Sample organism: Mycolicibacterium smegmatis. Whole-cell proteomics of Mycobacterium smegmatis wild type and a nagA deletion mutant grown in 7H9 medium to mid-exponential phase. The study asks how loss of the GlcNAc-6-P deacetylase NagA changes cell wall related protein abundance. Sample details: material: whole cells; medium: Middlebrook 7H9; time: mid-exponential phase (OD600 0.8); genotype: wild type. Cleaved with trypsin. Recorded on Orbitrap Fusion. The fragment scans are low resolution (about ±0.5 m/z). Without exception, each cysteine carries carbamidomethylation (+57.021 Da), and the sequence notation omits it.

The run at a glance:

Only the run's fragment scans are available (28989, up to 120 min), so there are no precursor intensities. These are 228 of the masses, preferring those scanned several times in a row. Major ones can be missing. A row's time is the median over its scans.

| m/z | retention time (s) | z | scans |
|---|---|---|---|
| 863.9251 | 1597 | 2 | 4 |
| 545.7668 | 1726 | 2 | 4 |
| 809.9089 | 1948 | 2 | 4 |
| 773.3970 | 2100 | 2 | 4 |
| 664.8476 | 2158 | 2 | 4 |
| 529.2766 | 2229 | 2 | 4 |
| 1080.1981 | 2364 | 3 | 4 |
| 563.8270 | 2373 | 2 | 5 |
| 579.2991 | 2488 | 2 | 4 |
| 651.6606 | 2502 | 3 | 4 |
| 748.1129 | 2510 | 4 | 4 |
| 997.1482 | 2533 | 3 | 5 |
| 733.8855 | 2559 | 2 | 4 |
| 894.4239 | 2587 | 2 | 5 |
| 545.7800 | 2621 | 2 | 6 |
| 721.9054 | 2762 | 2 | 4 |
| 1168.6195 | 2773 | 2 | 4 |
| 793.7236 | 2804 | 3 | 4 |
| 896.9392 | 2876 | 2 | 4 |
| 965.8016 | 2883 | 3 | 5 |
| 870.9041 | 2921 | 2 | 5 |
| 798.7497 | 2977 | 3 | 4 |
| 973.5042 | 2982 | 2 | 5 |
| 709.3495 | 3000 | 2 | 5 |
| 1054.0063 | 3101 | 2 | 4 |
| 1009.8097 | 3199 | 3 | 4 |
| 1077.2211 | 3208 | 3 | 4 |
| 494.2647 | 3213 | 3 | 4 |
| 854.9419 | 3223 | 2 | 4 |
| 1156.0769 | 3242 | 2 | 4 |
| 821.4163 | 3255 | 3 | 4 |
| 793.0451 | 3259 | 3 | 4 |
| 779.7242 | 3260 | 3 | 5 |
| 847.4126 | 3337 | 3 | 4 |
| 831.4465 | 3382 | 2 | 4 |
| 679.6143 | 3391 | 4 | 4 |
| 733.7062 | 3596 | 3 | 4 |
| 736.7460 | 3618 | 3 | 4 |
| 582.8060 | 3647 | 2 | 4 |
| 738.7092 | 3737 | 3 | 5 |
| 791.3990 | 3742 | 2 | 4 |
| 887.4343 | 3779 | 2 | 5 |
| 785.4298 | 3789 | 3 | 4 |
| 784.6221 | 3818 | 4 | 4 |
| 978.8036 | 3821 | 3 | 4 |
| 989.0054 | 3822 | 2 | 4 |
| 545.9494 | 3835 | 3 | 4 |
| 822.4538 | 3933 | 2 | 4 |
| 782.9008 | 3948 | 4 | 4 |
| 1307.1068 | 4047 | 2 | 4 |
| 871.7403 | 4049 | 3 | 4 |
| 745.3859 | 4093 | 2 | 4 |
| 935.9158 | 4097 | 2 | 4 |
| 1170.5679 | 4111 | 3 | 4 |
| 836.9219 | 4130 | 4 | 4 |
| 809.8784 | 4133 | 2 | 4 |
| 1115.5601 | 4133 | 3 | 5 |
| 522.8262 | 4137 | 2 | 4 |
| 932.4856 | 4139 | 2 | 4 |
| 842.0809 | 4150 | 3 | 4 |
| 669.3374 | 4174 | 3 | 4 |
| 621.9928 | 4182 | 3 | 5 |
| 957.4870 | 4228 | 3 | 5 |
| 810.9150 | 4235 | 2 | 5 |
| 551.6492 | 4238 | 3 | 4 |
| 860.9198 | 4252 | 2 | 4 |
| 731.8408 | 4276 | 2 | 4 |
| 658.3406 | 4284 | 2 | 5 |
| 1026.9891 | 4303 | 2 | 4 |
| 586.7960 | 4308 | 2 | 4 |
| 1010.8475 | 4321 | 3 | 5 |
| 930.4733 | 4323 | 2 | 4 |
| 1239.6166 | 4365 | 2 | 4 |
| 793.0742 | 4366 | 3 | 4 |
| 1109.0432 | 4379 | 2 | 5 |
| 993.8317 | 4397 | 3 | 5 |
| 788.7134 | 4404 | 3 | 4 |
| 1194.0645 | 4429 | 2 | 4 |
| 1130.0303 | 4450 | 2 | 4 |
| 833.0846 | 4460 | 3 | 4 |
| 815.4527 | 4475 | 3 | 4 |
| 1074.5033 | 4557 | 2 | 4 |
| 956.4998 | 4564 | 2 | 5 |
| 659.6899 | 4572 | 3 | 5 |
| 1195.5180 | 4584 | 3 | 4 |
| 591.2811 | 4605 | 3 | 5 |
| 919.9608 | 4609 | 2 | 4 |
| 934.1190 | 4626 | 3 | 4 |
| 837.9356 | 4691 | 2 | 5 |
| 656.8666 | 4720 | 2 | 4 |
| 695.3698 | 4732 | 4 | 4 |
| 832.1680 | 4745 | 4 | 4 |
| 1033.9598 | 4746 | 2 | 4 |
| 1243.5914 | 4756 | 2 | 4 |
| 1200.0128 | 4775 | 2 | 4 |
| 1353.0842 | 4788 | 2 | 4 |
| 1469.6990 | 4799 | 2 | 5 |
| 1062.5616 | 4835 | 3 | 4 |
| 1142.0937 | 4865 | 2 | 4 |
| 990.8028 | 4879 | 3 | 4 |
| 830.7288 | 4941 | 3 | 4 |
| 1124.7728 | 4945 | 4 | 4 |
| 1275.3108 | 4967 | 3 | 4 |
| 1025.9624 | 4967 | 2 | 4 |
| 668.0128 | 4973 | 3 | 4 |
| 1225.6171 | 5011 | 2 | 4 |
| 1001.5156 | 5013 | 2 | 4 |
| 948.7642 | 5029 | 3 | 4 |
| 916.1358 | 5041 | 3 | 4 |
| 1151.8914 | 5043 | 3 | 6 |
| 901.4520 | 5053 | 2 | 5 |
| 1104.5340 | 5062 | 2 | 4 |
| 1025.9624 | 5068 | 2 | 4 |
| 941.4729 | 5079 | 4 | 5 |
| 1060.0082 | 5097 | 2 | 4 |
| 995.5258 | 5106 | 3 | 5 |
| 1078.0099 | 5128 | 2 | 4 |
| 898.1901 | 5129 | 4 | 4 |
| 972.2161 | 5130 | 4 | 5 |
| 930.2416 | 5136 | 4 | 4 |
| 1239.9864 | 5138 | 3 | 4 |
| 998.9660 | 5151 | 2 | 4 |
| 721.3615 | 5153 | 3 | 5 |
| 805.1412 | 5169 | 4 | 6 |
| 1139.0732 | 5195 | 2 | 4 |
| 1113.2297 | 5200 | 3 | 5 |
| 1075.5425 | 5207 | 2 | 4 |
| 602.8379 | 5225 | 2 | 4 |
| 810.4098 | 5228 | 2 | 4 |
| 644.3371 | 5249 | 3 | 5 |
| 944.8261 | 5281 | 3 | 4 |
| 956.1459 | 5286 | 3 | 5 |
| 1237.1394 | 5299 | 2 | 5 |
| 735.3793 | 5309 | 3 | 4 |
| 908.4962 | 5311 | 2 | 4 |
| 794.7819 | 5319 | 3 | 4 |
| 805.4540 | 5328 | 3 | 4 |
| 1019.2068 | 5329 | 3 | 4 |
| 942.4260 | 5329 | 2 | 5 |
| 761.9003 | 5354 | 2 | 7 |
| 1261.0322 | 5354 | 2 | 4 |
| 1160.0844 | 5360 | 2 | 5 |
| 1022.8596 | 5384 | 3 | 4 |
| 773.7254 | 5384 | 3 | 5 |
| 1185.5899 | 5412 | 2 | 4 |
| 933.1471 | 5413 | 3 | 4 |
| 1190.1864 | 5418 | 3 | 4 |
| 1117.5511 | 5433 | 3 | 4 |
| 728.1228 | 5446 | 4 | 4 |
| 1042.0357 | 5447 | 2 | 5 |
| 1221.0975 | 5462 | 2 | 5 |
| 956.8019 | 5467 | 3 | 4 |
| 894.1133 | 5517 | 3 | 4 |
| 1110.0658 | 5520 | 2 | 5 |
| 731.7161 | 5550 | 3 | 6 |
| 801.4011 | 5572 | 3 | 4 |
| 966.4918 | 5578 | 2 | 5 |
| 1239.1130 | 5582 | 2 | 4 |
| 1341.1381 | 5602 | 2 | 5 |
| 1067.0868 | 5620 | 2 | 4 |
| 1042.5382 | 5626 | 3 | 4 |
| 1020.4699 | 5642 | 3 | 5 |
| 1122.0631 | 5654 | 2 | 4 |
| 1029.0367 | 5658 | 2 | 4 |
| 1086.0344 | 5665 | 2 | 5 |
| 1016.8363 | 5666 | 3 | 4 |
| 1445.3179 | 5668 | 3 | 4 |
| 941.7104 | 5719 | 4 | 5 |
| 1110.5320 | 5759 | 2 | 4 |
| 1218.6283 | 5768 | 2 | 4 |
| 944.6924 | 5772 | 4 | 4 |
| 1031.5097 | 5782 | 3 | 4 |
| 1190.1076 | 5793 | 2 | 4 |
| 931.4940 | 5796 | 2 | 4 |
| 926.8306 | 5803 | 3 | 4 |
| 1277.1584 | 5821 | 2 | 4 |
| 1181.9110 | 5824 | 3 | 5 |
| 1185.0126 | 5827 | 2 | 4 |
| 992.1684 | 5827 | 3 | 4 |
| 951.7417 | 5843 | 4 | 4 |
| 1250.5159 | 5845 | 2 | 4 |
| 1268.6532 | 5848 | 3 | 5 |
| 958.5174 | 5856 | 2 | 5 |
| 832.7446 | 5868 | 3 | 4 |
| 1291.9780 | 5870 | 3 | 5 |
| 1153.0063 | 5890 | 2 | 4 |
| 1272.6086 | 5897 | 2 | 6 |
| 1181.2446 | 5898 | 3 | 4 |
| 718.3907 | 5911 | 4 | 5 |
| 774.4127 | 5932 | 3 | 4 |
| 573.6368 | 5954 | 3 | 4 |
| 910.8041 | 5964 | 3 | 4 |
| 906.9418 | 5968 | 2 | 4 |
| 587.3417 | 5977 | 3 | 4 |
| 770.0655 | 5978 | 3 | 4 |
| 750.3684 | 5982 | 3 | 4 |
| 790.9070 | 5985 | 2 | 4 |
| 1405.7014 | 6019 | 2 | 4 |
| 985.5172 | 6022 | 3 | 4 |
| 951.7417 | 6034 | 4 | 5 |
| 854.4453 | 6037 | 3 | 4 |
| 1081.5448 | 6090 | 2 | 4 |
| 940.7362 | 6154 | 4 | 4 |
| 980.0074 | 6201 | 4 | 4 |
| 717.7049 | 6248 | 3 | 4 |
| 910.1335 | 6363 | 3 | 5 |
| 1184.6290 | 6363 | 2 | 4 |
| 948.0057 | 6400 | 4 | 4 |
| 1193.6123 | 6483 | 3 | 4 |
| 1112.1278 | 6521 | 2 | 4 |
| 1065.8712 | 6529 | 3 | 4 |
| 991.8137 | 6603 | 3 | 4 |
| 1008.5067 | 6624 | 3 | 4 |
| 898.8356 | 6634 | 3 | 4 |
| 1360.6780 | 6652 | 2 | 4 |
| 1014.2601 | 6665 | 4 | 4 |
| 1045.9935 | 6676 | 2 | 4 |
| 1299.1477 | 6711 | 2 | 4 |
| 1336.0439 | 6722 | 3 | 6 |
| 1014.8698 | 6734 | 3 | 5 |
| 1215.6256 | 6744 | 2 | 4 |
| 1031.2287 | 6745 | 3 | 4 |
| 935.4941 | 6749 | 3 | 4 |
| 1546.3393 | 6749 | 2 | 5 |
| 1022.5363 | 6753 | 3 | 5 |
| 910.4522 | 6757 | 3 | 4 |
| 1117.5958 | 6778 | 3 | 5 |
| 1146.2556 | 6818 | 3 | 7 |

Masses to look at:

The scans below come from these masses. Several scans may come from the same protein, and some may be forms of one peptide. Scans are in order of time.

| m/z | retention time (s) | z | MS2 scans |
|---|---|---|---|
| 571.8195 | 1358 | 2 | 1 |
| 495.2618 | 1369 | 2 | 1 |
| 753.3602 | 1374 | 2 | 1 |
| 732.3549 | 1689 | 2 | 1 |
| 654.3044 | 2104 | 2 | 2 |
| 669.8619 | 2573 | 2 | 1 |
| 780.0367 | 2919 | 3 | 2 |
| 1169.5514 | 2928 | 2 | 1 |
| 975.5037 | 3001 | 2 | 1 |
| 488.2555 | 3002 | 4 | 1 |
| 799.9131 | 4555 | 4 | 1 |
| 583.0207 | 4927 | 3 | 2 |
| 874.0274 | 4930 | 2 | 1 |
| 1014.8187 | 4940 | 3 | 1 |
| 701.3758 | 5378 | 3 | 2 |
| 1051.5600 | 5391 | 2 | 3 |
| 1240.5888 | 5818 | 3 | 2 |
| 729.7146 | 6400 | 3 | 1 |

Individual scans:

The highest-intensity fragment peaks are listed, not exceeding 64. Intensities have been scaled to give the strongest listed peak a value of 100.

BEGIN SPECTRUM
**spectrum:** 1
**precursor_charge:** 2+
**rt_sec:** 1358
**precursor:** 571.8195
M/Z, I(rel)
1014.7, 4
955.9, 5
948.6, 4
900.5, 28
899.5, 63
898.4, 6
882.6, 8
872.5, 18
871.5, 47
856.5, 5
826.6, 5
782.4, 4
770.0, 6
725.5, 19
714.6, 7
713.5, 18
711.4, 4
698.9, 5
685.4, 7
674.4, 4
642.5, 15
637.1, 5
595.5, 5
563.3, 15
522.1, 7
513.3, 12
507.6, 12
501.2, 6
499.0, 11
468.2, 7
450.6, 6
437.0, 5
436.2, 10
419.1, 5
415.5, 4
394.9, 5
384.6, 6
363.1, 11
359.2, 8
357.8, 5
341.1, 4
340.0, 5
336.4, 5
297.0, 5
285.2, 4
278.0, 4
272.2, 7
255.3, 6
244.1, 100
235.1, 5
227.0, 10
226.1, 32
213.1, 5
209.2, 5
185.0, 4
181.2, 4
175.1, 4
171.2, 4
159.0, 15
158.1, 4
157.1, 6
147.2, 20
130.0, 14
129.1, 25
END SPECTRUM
Potential peptides:
- KRVEEAWPK, very high, 99%
Peak identities: y1-H2O 129.1; y1 147.2; immonium W 159.0; y2-H2O 226.1; y2 244.1; b2 285.2; b8^2 or y8-H2O^2 499.0; y4 501.2; b4 513.3; b5 642.5; b6 713.5; b6 isotope 714.6; a7 871.5; b7-NH3 882.6; b7 899.5; b7 isotope 900.5; y8 1014.7

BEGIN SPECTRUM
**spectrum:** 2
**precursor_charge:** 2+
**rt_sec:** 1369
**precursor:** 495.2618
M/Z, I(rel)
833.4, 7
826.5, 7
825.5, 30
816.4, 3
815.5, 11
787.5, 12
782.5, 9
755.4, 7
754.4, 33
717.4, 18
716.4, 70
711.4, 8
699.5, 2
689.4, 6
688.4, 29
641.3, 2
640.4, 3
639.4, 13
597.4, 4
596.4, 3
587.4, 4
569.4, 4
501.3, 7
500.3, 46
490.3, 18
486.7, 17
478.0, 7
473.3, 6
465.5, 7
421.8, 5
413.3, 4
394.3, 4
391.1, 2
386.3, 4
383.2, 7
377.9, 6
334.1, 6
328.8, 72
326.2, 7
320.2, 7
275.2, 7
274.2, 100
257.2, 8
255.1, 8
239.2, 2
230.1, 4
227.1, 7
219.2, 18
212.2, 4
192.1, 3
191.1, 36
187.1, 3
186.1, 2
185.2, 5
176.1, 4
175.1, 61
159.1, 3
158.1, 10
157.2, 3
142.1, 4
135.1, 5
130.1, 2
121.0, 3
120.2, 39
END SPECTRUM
Potential peptides:
- FADRPEVR, very high, 99%
Peak identities: y1-H2O 157.2; y1-NH3 158.1; y1 175.1; a2 191.1; b2 219.2; y2-NH3 257.2; y2 274.2; y5^2 328.8; b3 334.1; y7^2 421.8; b4-NH3 473.3; b4 490.3; y4 500.3; y4 isotope 501.3; b5-H2O 569.4; b5 587.4; y5-NH3 639.4; y5-NH3 isotope 640.4; a6 688.4; b6 716.4; b6 isotope 717.4; y6-NH3 754.4; y6-NH3 isotope 755.4; a7 787.5; b7 815.5; b7 isotope 816.4; y7-NH3 825.5; y7-NH3 isotope 826.5

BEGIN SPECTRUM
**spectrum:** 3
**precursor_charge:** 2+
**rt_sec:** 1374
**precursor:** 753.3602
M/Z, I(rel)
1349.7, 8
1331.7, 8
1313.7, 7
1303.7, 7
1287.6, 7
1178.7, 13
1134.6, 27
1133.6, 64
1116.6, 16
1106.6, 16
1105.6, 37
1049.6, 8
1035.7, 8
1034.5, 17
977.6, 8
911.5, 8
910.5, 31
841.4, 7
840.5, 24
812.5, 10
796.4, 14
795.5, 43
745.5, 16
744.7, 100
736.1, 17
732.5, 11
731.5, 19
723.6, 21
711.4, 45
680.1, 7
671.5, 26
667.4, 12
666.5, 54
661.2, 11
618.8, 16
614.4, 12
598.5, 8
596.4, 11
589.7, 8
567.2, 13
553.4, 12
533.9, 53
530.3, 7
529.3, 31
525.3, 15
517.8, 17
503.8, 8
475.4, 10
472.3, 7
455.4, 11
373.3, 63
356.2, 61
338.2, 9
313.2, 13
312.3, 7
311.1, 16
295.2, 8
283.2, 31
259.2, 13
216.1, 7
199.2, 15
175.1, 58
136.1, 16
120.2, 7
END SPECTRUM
Potential peptides:
- FYERDEHGVPTR, very high, 99%
Peak identities: immonium Y 136.1; y1 175.1; y2-NH3 259.2; a2 283.2; b2 311.1; y3 373.3; y4-NH3 455.4; y4 472.3; b8^2 517.8; y5 529.3; y5 isotope 530.3; y9^2 533.9; b4 596.4; y10^2 598.5; y6 666.5; y6 isotope 667.4; y11^2 680.1; b5 711.4; precursor-H2O^2 744.7; y7 795.5; y7 isotope 796.4; a6 812.5; b6 840.5; b6 isotope 841.4; y8 910.5; y8 isotope 911.5; b7 977.6; b8 1034.5; b8 isotope 1035.7; y9-NH3 1049.6; b9-NH3 1116.6; b9 1133.6; b9 isotope 1134.6; y10-NH3 1178.7; a11 1303.7; b11-H2O 1313.7; b11 1331.7

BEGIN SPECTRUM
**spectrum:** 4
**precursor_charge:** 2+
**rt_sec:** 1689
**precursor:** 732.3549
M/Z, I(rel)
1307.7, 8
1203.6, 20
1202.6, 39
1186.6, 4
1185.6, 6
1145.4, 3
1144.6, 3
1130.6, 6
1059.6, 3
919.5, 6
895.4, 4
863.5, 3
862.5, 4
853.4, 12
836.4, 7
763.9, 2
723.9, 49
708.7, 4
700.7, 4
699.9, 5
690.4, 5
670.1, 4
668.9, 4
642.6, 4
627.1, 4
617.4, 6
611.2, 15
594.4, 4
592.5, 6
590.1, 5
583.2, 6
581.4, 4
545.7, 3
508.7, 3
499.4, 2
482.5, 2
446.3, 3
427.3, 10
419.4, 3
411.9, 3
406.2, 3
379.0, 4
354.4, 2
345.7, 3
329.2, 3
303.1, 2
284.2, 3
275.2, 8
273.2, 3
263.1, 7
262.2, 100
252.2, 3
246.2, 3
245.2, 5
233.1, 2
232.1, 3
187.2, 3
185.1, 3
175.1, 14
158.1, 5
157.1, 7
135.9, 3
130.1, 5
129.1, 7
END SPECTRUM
Potential peptides:
- RYFGSPPGGPADSR, very high, 99%
Peak identities: a1 129.1; y1-H2O 157.1; y1 175.1; y2-NH3 245.2; y2 262.2; b2-NH3 303.1; y9^2 427.3; b5-NH3 594.4; b5 611.2; b6-H2O 690.4; y9-NH3 836.4; y9 853.4; b8 862.5; b8 isotope 863.5; b9 919.5; a11 1059.6; y12 1144.6; y12 isotope 1145.4; b12 1202.6; b12 isotope 1203.6; y13 1307.7

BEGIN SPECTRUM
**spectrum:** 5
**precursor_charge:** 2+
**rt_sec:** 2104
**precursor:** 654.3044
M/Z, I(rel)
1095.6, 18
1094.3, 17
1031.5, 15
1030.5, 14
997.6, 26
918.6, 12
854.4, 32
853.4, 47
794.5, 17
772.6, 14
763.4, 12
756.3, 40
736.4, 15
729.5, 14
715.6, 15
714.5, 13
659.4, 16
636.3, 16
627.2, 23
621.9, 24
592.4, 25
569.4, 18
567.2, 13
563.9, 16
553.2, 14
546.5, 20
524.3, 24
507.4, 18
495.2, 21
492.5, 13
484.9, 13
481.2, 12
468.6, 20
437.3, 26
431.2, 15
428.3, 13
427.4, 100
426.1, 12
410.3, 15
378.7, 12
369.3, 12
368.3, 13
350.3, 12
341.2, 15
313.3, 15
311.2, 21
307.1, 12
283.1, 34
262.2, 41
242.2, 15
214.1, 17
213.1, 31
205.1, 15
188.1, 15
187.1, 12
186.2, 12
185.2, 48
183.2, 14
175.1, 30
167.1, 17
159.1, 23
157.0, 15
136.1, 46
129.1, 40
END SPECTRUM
Relative to scan 4, this peptide measures about 156.10 Da lighter. Shared peaks include scan 4's y1, y2, y9 and y9^2. Moved by the same mass: that scan's b9 to 763.4 (b8 here).
Potential peptides:
- YFGSPPGGPADSR, very high, 99%
Peak identities: y1-H2O 157.0; y1 175.1; y2 262.2; a2 283.1; b2 311.2; b3 368.3; y8^2 378.7; y9^2 427.4; y4-NH3 431.2; a5 524.3; y7 659.4; y8 756.3; b8 763.4; y9 853.4; y9 isotope 854.4

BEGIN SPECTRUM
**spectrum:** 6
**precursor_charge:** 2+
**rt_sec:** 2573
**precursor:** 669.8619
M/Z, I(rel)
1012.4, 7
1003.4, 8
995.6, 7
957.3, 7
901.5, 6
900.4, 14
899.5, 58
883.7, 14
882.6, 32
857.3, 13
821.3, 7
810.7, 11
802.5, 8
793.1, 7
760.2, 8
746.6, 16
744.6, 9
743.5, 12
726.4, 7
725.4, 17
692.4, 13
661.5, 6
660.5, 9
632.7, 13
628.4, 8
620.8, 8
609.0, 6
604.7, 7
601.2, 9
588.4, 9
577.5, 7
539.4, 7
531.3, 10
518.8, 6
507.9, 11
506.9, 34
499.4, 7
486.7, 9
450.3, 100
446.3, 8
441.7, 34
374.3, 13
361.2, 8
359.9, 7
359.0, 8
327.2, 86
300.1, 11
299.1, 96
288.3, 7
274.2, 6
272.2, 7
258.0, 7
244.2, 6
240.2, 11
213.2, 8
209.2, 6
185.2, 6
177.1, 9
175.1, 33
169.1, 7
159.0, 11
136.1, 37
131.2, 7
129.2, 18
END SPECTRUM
Potential peptides:
- YYLPAAESLRR, very high, 99%
Peak identities: y1 175.1; a2 299.1; b2 327.2; y8^2 450.3; y9^2 506.9; y4 531.3; y10^2 588.4; y5 660.5; y7 802.5; y8 899.5; y8 isotope 900.4; y9-NH3 995.6

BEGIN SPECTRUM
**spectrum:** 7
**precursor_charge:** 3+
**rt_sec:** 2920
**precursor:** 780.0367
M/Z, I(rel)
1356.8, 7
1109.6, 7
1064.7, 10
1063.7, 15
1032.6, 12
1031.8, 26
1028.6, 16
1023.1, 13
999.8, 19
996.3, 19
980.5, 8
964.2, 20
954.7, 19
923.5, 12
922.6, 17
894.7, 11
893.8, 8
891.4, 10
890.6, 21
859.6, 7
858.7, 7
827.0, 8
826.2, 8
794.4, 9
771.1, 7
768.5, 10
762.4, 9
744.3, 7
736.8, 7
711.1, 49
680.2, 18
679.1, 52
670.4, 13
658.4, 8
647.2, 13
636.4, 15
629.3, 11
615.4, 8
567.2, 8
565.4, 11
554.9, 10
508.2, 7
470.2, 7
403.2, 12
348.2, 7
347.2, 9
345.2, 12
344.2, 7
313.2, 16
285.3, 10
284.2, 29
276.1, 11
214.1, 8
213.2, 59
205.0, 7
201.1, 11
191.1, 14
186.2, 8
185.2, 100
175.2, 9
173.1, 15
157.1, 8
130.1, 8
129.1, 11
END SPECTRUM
Potential peptides:
- VIAFGAEDDPSKFNM[Oxidation]AHM[Oxidation]GLR, very high, 99%
Peak identities: y1-H2O 157.1; y3^2 173.1; y1 175.2; a2 185.2; b2 213.2; b3 284.2; y3 345.2; a4 403.2; b5-H2O 470.2; b10^2 508.2; y9^2 554.9; y5 629.3; b7-H2O 670.4; y12^2 711.1; y13^2 768.5; y14^2 826.2; y15^2 890.6; y17^2 954.7; y19^2 1063.7

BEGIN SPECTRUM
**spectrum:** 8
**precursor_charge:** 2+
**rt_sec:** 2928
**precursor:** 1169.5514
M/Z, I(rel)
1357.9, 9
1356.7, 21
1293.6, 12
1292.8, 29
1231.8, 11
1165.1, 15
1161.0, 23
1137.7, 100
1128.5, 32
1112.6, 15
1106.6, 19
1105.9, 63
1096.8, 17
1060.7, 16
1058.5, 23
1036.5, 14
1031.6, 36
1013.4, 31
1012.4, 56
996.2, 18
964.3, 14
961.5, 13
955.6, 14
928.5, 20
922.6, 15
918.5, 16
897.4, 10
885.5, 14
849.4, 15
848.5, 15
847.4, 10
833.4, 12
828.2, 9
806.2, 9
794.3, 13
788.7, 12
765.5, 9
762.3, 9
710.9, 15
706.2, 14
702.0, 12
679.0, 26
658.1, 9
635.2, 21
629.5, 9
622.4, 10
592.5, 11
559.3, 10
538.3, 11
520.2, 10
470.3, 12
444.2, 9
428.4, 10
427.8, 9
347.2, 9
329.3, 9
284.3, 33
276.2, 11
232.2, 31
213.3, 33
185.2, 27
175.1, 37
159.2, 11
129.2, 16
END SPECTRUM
The same neutral mass as scan 7, in a different charge state and at about the same time. Shared peaks include scan 7's b2, b3, y1, y5 and y12^2.
Potential peptides:
- VIAFGAEDDPSKFNM[Oxidation]AHM[Oxidation]GLR, high, 90%
Peak identities: y1 175.1; a2 185.2; b2 213.3; b3 284.3; b5-H2O 470.3; b6 559.3; y5 629.5; y12^2 710.9; y7 847.4; b9 918.5; y8 961.5

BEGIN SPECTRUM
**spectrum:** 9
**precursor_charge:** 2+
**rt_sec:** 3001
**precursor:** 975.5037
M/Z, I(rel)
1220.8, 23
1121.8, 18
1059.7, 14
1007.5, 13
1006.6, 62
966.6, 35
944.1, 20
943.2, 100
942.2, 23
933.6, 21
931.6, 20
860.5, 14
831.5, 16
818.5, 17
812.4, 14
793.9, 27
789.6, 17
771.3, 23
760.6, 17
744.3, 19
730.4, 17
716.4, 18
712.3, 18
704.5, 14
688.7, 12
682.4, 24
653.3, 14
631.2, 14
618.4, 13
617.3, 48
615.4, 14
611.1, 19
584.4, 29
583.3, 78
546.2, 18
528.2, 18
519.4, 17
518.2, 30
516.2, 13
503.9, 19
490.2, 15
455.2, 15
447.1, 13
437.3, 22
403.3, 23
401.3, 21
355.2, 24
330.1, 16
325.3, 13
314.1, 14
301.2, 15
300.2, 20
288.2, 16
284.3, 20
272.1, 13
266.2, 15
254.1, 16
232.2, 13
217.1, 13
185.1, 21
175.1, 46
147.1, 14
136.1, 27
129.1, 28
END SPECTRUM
Potential peptides:
- VDDTDAIVDPVKVPMAHK, very high, 99%
Peak identities: y1-H2O 129.1; y1 147.1; y2-H2O 266.2; y2 284.3; b3 330.1; y3 355.2; a4 403.3; y9^2 503.9; a5 518.2; b5-H2O 528.2; b5 546.2; y5 583.3; y5 isotope 584.4; y11^2 611.1; b6 617.3; b6 isotope 618.4; y6 682.4; b7-H2O 712.3; b7 730.4; y14^2 760.6; precursor-H2O^2 966.6; y9 1006.6; y9 isotope 1007.5; y10 1121.8; y11 1220.8

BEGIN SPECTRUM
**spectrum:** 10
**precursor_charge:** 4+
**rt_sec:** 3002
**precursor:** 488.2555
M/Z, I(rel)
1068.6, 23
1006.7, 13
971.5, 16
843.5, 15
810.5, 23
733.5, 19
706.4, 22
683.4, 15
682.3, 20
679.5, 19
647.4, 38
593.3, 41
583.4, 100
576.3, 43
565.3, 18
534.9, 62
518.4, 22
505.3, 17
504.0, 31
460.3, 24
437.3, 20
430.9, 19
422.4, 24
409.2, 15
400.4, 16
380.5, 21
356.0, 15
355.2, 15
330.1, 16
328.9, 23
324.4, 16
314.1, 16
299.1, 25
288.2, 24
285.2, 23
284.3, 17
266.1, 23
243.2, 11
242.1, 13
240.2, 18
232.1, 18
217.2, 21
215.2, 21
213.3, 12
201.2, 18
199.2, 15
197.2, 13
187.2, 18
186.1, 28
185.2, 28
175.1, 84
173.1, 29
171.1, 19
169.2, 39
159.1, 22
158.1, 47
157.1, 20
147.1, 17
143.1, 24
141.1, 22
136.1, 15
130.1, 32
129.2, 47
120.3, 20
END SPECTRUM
Same neutral mass as scan 9, at another charge and at about the same time. The peaks in common include that scan's y1, y2, y3, y5, y6, y9 and y9^2.
Potential peptides:
- VDDTDAIVDPVKVPMAHK, very high, 99%
Peak identities: y1-H2O 129.2; y1 147.1; b2 215.2; y2-H2O 266.1; y2 284.3; y3 355.2; y9^2 504.0; y5-H2O 565.3; y5 583.4; y6 682.3; y7 810.5; y9 1006.7

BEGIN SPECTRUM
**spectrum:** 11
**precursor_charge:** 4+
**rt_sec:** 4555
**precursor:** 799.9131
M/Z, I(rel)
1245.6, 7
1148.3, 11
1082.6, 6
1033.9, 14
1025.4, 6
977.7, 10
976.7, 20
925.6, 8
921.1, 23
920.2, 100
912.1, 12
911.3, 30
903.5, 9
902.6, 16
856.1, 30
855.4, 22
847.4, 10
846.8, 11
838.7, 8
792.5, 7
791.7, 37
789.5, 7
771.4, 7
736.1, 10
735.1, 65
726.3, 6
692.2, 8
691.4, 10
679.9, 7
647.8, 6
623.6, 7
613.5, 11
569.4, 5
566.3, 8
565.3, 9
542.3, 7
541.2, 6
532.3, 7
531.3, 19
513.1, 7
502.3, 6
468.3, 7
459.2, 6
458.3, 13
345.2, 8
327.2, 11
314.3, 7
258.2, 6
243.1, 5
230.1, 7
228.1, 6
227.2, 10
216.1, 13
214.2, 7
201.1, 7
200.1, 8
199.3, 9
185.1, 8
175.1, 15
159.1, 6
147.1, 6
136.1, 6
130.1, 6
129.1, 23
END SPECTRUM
Potential peptides: not identified

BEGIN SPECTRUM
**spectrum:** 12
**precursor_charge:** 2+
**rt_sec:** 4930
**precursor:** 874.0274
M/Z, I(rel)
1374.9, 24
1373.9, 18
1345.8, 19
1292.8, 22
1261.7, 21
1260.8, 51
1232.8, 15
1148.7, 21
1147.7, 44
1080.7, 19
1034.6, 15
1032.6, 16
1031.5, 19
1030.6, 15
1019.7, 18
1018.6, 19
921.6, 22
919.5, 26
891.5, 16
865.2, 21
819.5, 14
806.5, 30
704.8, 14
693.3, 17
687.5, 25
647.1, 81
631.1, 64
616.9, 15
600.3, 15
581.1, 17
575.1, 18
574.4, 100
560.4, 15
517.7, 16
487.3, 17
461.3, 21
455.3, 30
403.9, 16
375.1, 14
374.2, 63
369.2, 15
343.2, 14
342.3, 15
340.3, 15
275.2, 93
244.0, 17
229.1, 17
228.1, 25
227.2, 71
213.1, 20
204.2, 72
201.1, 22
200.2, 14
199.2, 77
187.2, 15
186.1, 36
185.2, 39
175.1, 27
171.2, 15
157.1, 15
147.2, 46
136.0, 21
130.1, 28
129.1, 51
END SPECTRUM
Potential peptides:
- LLLDPDRPVQLIVAGK, very high, 99%
Peak identities: y1-H2O 129.1; y1 147.2; a2 199.2; y2 204.2; b2 227.2; y3 275.2; b3 340.3; y4 374.2; y4 isotope 375.1; b4 455.3; y5 487.3; b10^2 574.4; y6 600.3; b11^2 631.1; y12^2 647.1; b12^2 687.5; b7-NH3 806.5; precursor-H2O^2 865.2; y10 1080.7; b10 1147.7; b10 isotope 1148.7; b11 1260.8; b11 isotope 1261.7; y12 1292.8; a12 1345.8; b12 1373.9

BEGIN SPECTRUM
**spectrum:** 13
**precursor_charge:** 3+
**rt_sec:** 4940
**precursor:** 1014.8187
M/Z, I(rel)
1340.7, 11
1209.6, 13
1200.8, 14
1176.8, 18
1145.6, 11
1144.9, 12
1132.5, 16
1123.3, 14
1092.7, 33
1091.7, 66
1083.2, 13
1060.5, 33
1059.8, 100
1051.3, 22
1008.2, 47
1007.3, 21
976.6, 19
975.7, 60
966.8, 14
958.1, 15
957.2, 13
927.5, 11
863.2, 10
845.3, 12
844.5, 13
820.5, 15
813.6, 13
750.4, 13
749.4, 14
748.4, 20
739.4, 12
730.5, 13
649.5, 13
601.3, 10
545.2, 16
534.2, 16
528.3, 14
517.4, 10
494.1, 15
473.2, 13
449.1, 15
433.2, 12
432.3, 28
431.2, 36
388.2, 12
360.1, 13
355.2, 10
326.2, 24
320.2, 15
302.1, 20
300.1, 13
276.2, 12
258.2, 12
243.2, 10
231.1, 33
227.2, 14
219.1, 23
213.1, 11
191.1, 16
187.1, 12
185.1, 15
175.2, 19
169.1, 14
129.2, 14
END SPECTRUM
Potential peptides:
- AFTEIEGLPAPEVFHM[Oxidation]NEGHAGFLGAER, very high, 99%
Peak identities: y1 175.2; a2 191.1; b2 219.1; b3-H2O 302.1; b3 320.2; b4-H2O or b8^2 431.2; y4 432.3; b4 449.1; y5-NH3 528.3; a5 534.2; y5 545.2; b7 748.4; y7 749.4; y8 820.5; y20^2 1091.7; y22^2 1176.8

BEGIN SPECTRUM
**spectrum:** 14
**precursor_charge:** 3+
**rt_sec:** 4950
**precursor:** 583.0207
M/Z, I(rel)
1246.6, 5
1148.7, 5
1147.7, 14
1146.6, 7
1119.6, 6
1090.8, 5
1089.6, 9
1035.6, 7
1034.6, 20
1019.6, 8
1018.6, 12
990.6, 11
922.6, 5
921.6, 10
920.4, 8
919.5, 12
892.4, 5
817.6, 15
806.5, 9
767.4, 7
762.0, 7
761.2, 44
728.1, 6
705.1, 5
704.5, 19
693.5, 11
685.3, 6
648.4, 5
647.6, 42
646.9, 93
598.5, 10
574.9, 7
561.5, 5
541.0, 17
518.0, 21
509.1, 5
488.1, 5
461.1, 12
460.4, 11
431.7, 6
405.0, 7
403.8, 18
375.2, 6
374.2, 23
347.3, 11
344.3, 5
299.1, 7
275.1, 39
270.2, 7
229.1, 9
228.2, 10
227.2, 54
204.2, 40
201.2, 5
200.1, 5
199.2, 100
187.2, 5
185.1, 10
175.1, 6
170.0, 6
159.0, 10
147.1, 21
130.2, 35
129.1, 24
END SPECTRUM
The same neutral mass as scan 12, in a different charge state and at about the same time. Recurring here: scan 12's b2, b10, y1, y2, y3, y4 and y12^2.
Potential peptides:
- LLLDPDRPVQLIVAGK, very high, 99%
Peak identities: y1-H2O 129.1; y1 147.1; y2-NH3 187.2; a2 199.2; y2 204.2; b2 227.2; y3 275.1; y4 374.2; y4 isotope 375.2; b8^2 461.1; y10^2 541.0; y11^2 598.5; y12^2 646.9; y13^2 704.5; b13-H2O^2 728.1; y14^2 761.2; b7-NH3 806.5; y15^2 817.6; b10 1147.7; b10 isotope 1148.7

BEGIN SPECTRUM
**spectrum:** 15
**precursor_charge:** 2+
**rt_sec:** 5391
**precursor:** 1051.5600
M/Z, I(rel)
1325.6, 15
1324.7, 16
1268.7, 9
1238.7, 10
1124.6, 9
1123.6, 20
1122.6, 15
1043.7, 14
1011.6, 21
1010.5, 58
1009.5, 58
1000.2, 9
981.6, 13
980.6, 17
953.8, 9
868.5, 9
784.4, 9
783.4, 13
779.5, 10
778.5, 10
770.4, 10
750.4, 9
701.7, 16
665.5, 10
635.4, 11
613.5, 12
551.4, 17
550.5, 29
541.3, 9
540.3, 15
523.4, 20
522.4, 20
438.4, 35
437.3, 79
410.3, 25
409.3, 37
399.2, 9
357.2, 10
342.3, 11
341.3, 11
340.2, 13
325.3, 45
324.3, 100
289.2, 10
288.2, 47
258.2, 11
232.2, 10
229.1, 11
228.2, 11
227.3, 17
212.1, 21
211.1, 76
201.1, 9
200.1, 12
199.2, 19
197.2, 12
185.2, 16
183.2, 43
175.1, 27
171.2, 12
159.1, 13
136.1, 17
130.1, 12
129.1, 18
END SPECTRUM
Potential peptides:
- IPLLLLDSDIPENEHDLR, very high, 99%
Peak identities: y1 175.1; a2 183.2; b2 211.1; y2 288.2; b3 324.3; a4 409.3; b4 437.3; a5 522.4; y4 540.3; b5 550.5; b7 778.5; y6 783.4; b9 980.6; b9 isotope 981.6; y8 1009.5; y9 1122.6; y11 1324.7; y11 isotope 1325.6

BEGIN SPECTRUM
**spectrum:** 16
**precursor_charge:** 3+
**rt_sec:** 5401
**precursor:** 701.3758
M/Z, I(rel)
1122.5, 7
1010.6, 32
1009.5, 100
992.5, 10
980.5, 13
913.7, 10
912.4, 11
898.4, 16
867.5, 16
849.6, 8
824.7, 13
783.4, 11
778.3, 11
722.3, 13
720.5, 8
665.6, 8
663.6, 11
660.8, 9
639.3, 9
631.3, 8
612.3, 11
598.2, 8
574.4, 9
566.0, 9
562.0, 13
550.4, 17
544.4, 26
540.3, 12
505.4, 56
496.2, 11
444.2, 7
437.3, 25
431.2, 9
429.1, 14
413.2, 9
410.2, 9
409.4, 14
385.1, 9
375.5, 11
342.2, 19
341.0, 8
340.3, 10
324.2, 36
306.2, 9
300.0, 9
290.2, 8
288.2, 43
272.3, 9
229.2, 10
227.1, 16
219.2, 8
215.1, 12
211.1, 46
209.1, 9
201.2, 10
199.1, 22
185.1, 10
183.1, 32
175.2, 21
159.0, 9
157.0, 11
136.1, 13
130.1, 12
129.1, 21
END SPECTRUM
The same neutral mass as scan 15, at another charge and at about the same time. Shared peaks include that scan's b5, b9, y1, y2, y4, y6, y8 and y9.
Potential peptides:
- IPLLLLDSDIPENEHDLR, very high, 99%
Peak identities: y1 175.2; a2 183.1; b2 211.1; b4^2 219.2; y2 288.2; b3-H2O 306.2; b3 324.2; a4 409.4; b4 437.3; y8^2 505.4; y4 540.3; b5 550.4; y9^2 562.0; b6 663.6; y12^2 720.5; y6 783.4; y7 912.4; b9 980.5; y8-NH3 992.5; y8 1009.5; y8 isotope 1010.6; y9 1122.5

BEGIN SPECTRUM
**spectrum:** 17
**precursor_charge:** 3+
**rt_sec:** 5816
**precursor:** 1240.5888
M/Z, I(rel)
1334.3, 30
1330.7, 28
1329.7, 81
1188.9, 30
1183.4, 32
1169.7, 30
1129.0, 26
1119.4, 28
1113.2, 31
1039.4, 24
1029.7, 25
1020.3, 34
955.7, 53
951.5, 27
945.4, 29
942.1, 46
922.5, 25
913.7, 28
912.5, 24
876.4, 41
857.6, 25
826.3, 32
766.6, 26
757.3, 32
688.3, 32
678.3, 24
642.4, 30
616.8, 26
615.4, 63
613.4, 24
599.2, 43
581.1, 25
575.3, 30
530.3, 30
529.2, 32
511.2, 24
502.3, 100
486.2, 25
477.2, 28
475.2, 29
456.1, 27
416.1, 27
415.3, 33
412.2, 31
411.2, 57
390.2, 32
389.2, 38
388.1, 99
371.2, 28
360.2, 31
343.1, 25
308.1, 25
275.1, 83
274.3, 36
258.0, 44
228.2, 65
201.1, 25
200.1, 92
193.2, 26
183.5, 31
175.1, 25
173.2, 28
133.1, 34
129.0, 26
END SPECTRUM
Potential peptides:
- RNEAQSAVVDVDEAETAESFELPGADLSGEELSVR, high, 90%
Peak identities: a1 129.0; y1 175.1; y2 274.3; y3-H2O 343.1; b5 599.2; y12^2 616.8; b7 757.3; y8 876.4; b9 955.7; b11 1169.7; y13 1329.7; y13 isotope 1330.7

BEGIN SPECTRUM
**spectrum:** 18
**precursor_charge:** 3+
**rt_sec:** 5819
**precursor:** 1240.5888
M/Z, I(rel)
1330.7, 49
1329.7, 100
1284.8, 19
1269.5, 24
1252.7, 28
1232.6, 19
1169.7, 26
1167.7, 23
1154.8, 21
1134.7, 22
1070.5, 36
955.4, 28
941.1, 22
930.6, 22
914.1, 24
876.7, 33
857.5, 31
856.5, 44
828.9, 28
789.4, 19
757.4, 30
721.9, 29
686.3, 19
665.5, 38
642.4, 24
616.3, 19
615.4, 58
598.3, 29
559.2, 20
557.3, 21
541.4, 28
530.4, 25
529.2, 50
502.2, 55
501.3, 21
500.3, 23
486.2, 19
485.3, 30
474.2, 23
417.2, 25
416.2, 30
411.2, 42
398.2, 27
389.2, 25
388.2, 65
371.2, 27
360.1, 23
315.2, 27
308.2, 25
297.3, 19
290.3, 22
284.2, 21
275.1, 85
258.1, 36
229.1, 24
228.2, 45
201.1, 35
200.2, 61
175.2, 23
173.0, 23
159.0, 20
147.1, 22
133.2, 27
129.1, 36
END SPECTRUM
The same precursor as scan 17 and at about the same time. Recurring here: scan 17's b7, b9, b11, y1, y8 and y13.
Potential peptides:
- RNEAQSAVVDVDEAETAESFELPGADLSGEELSVR, high, 90%
Peak identities: a1 129.1; y1 175.2; y4 474.2; y13^2 665.5; b6 686.3; b7 757.4; y7 789.4; b8 856.5; b8 isotope 857.5; y8 876.7; b9 955.4; b10 1070.5; b11 1169.7; y12 1232.6; b12 1284.8; y13 1329.7; y13 isotope 1330.7

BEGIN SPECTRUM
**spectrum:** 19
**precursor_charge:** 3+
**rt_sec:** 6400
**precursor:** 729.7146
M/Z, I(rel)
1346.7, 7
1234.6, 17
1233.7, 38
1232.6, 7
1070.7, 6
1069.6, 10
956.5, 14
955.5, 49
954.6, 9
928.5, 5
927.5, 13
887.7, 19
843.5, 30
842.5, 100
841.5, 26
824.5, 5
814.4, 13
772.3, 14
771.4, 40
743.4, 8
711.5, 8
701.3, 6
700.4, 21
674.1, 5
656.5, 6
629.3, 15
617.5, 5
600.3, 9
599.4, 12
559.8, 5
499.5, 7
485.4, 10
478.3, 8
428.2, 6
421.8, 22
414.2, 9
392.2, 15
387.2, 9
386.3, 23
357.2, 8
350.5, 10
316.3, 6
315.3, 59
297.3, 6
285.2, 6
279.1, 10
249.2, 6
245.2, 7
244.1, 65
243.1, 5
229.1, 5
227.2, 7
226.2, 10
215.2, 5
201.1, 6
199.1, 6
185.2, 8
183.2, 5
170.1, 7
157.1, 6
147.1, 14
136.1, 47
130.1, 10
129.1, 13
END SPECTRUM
Potential peptides:
- RDDLEAAALYDLLENAVAPK, very high, 99%
Peak identities: a1 or y1-H2O 129.1; immonium Y 136.1; y1 147.1; y2-H2O 226.2; y5^2 243.1; y2 or a2 244.1; y3-H2O 297.3; y3 315.3; b7^2 386.3; y4 414.2; y5 485.4; b10^2 559.8; y6 599.4; b11^2 617.5; b5 629.3; b6 700.4; b6 isotope 701.3; y7-NH3 711.5; a7 743.4; b7 771.4; b7 isotope 772.3; a8 814.4; y8 841.5; b8 842.5; b8 isotope 843.5; b16^2 887.7; a9 927.5; y9 954.6; b9 955.5; b9 isotope 956.5; y10 1069.6; y10 isotope 1070.7; y11 1232.6; b11 1233.7; b11 isotope 1234.6; b12 1346.7

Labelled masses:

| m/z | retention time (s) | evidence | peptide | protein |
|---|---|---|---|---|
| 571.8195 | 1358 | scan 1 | KRVEEAWPK | glycogen phosphorylase (A0R1Y2) |
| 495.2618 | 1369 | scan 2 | FADRPEVR | glycogen phosphorylase (A0R1Y2) |
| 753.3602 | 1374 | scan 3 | FYERDEHGVPTR | glycogen phosphorylase (A0R1Y2) |
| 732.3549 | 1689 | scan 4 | RYFGSPPGGPADSR | glycogen phosphorylase (A0R1Y2) |
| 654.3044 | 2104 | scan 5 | YFGSPPGGPADSR | glycogen phosphorylase (A0R1Y2) |
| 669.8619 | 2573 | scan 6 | YYLPAAESLRR | glycogen phosphorylase (A0R1Y2) |
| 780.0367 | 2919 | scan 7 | VIAFGAEDDPSKFNM[Oxidation]AHM[Oxidation]GLR | glycogen phosphorylase (A0R1Y2) |
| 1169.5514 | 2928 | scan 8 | VIAFGAEDDPSKFNM[Oxidation]AHM[Oxidation]GLR | glycogen phosphorylase (A0R1Y2) |
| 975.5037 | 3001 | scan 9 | VDDTDAIVDPVKVPMAHK | glycogen phosphorylase (A0R1Y2) |
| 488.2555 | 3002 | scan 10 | VDDTDAIVDPVKVPMAHK | glycogen phosphorylase (A0R1Y2) |
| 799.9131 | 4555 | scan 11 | no label | - |
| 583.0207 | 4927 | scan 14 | LLLDPDRPVQLIVAGK | glycogen phosphorylase (A0R1Y2) |
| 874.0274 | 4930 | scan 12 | LLLDPDRPVQLIVAGK | glycogen phosphorylase (A0R1Y2) |
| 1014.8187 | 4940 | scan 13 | AFTEIEGLPAPEVFHM[Oxidation]NEGHAGFLGAER | glycogen phosphorylase (A0R1Y2) |
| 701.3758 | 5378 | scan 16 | IPLLLLDSDIPENEHDLR | glycogen phosphorylase (A0R1Y2) |
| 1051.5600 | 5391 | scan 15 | IPLLLLDSDIPENEHDLR | glycogen phosphorylase (A0R1Y2) |
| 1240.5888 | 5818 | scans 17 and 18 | RNEAQSAVVDVDEAETAESFELPGADLSGEELSVR | dUTPase (A0QW06) |
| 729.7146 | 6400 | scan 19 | RDDLEAAALYDLLENAVAPK | glycogen phosphorylase (A0R1Y2) |

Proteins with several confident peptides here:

- Scans 1, 2, 3, 4, 5, 6, 7, 8, 9, 10, 12, 13, 14, 15, 16 and 19: 12 peptides of glycogen phosphorylase (MSMEG_4915, A0R1Y2). These scans cover residues 219-236, 267-294, 338-351, 361-381, 537-552, 570-577, 657-688, 717-727, 748-756 and 802-819 of its 866 residues.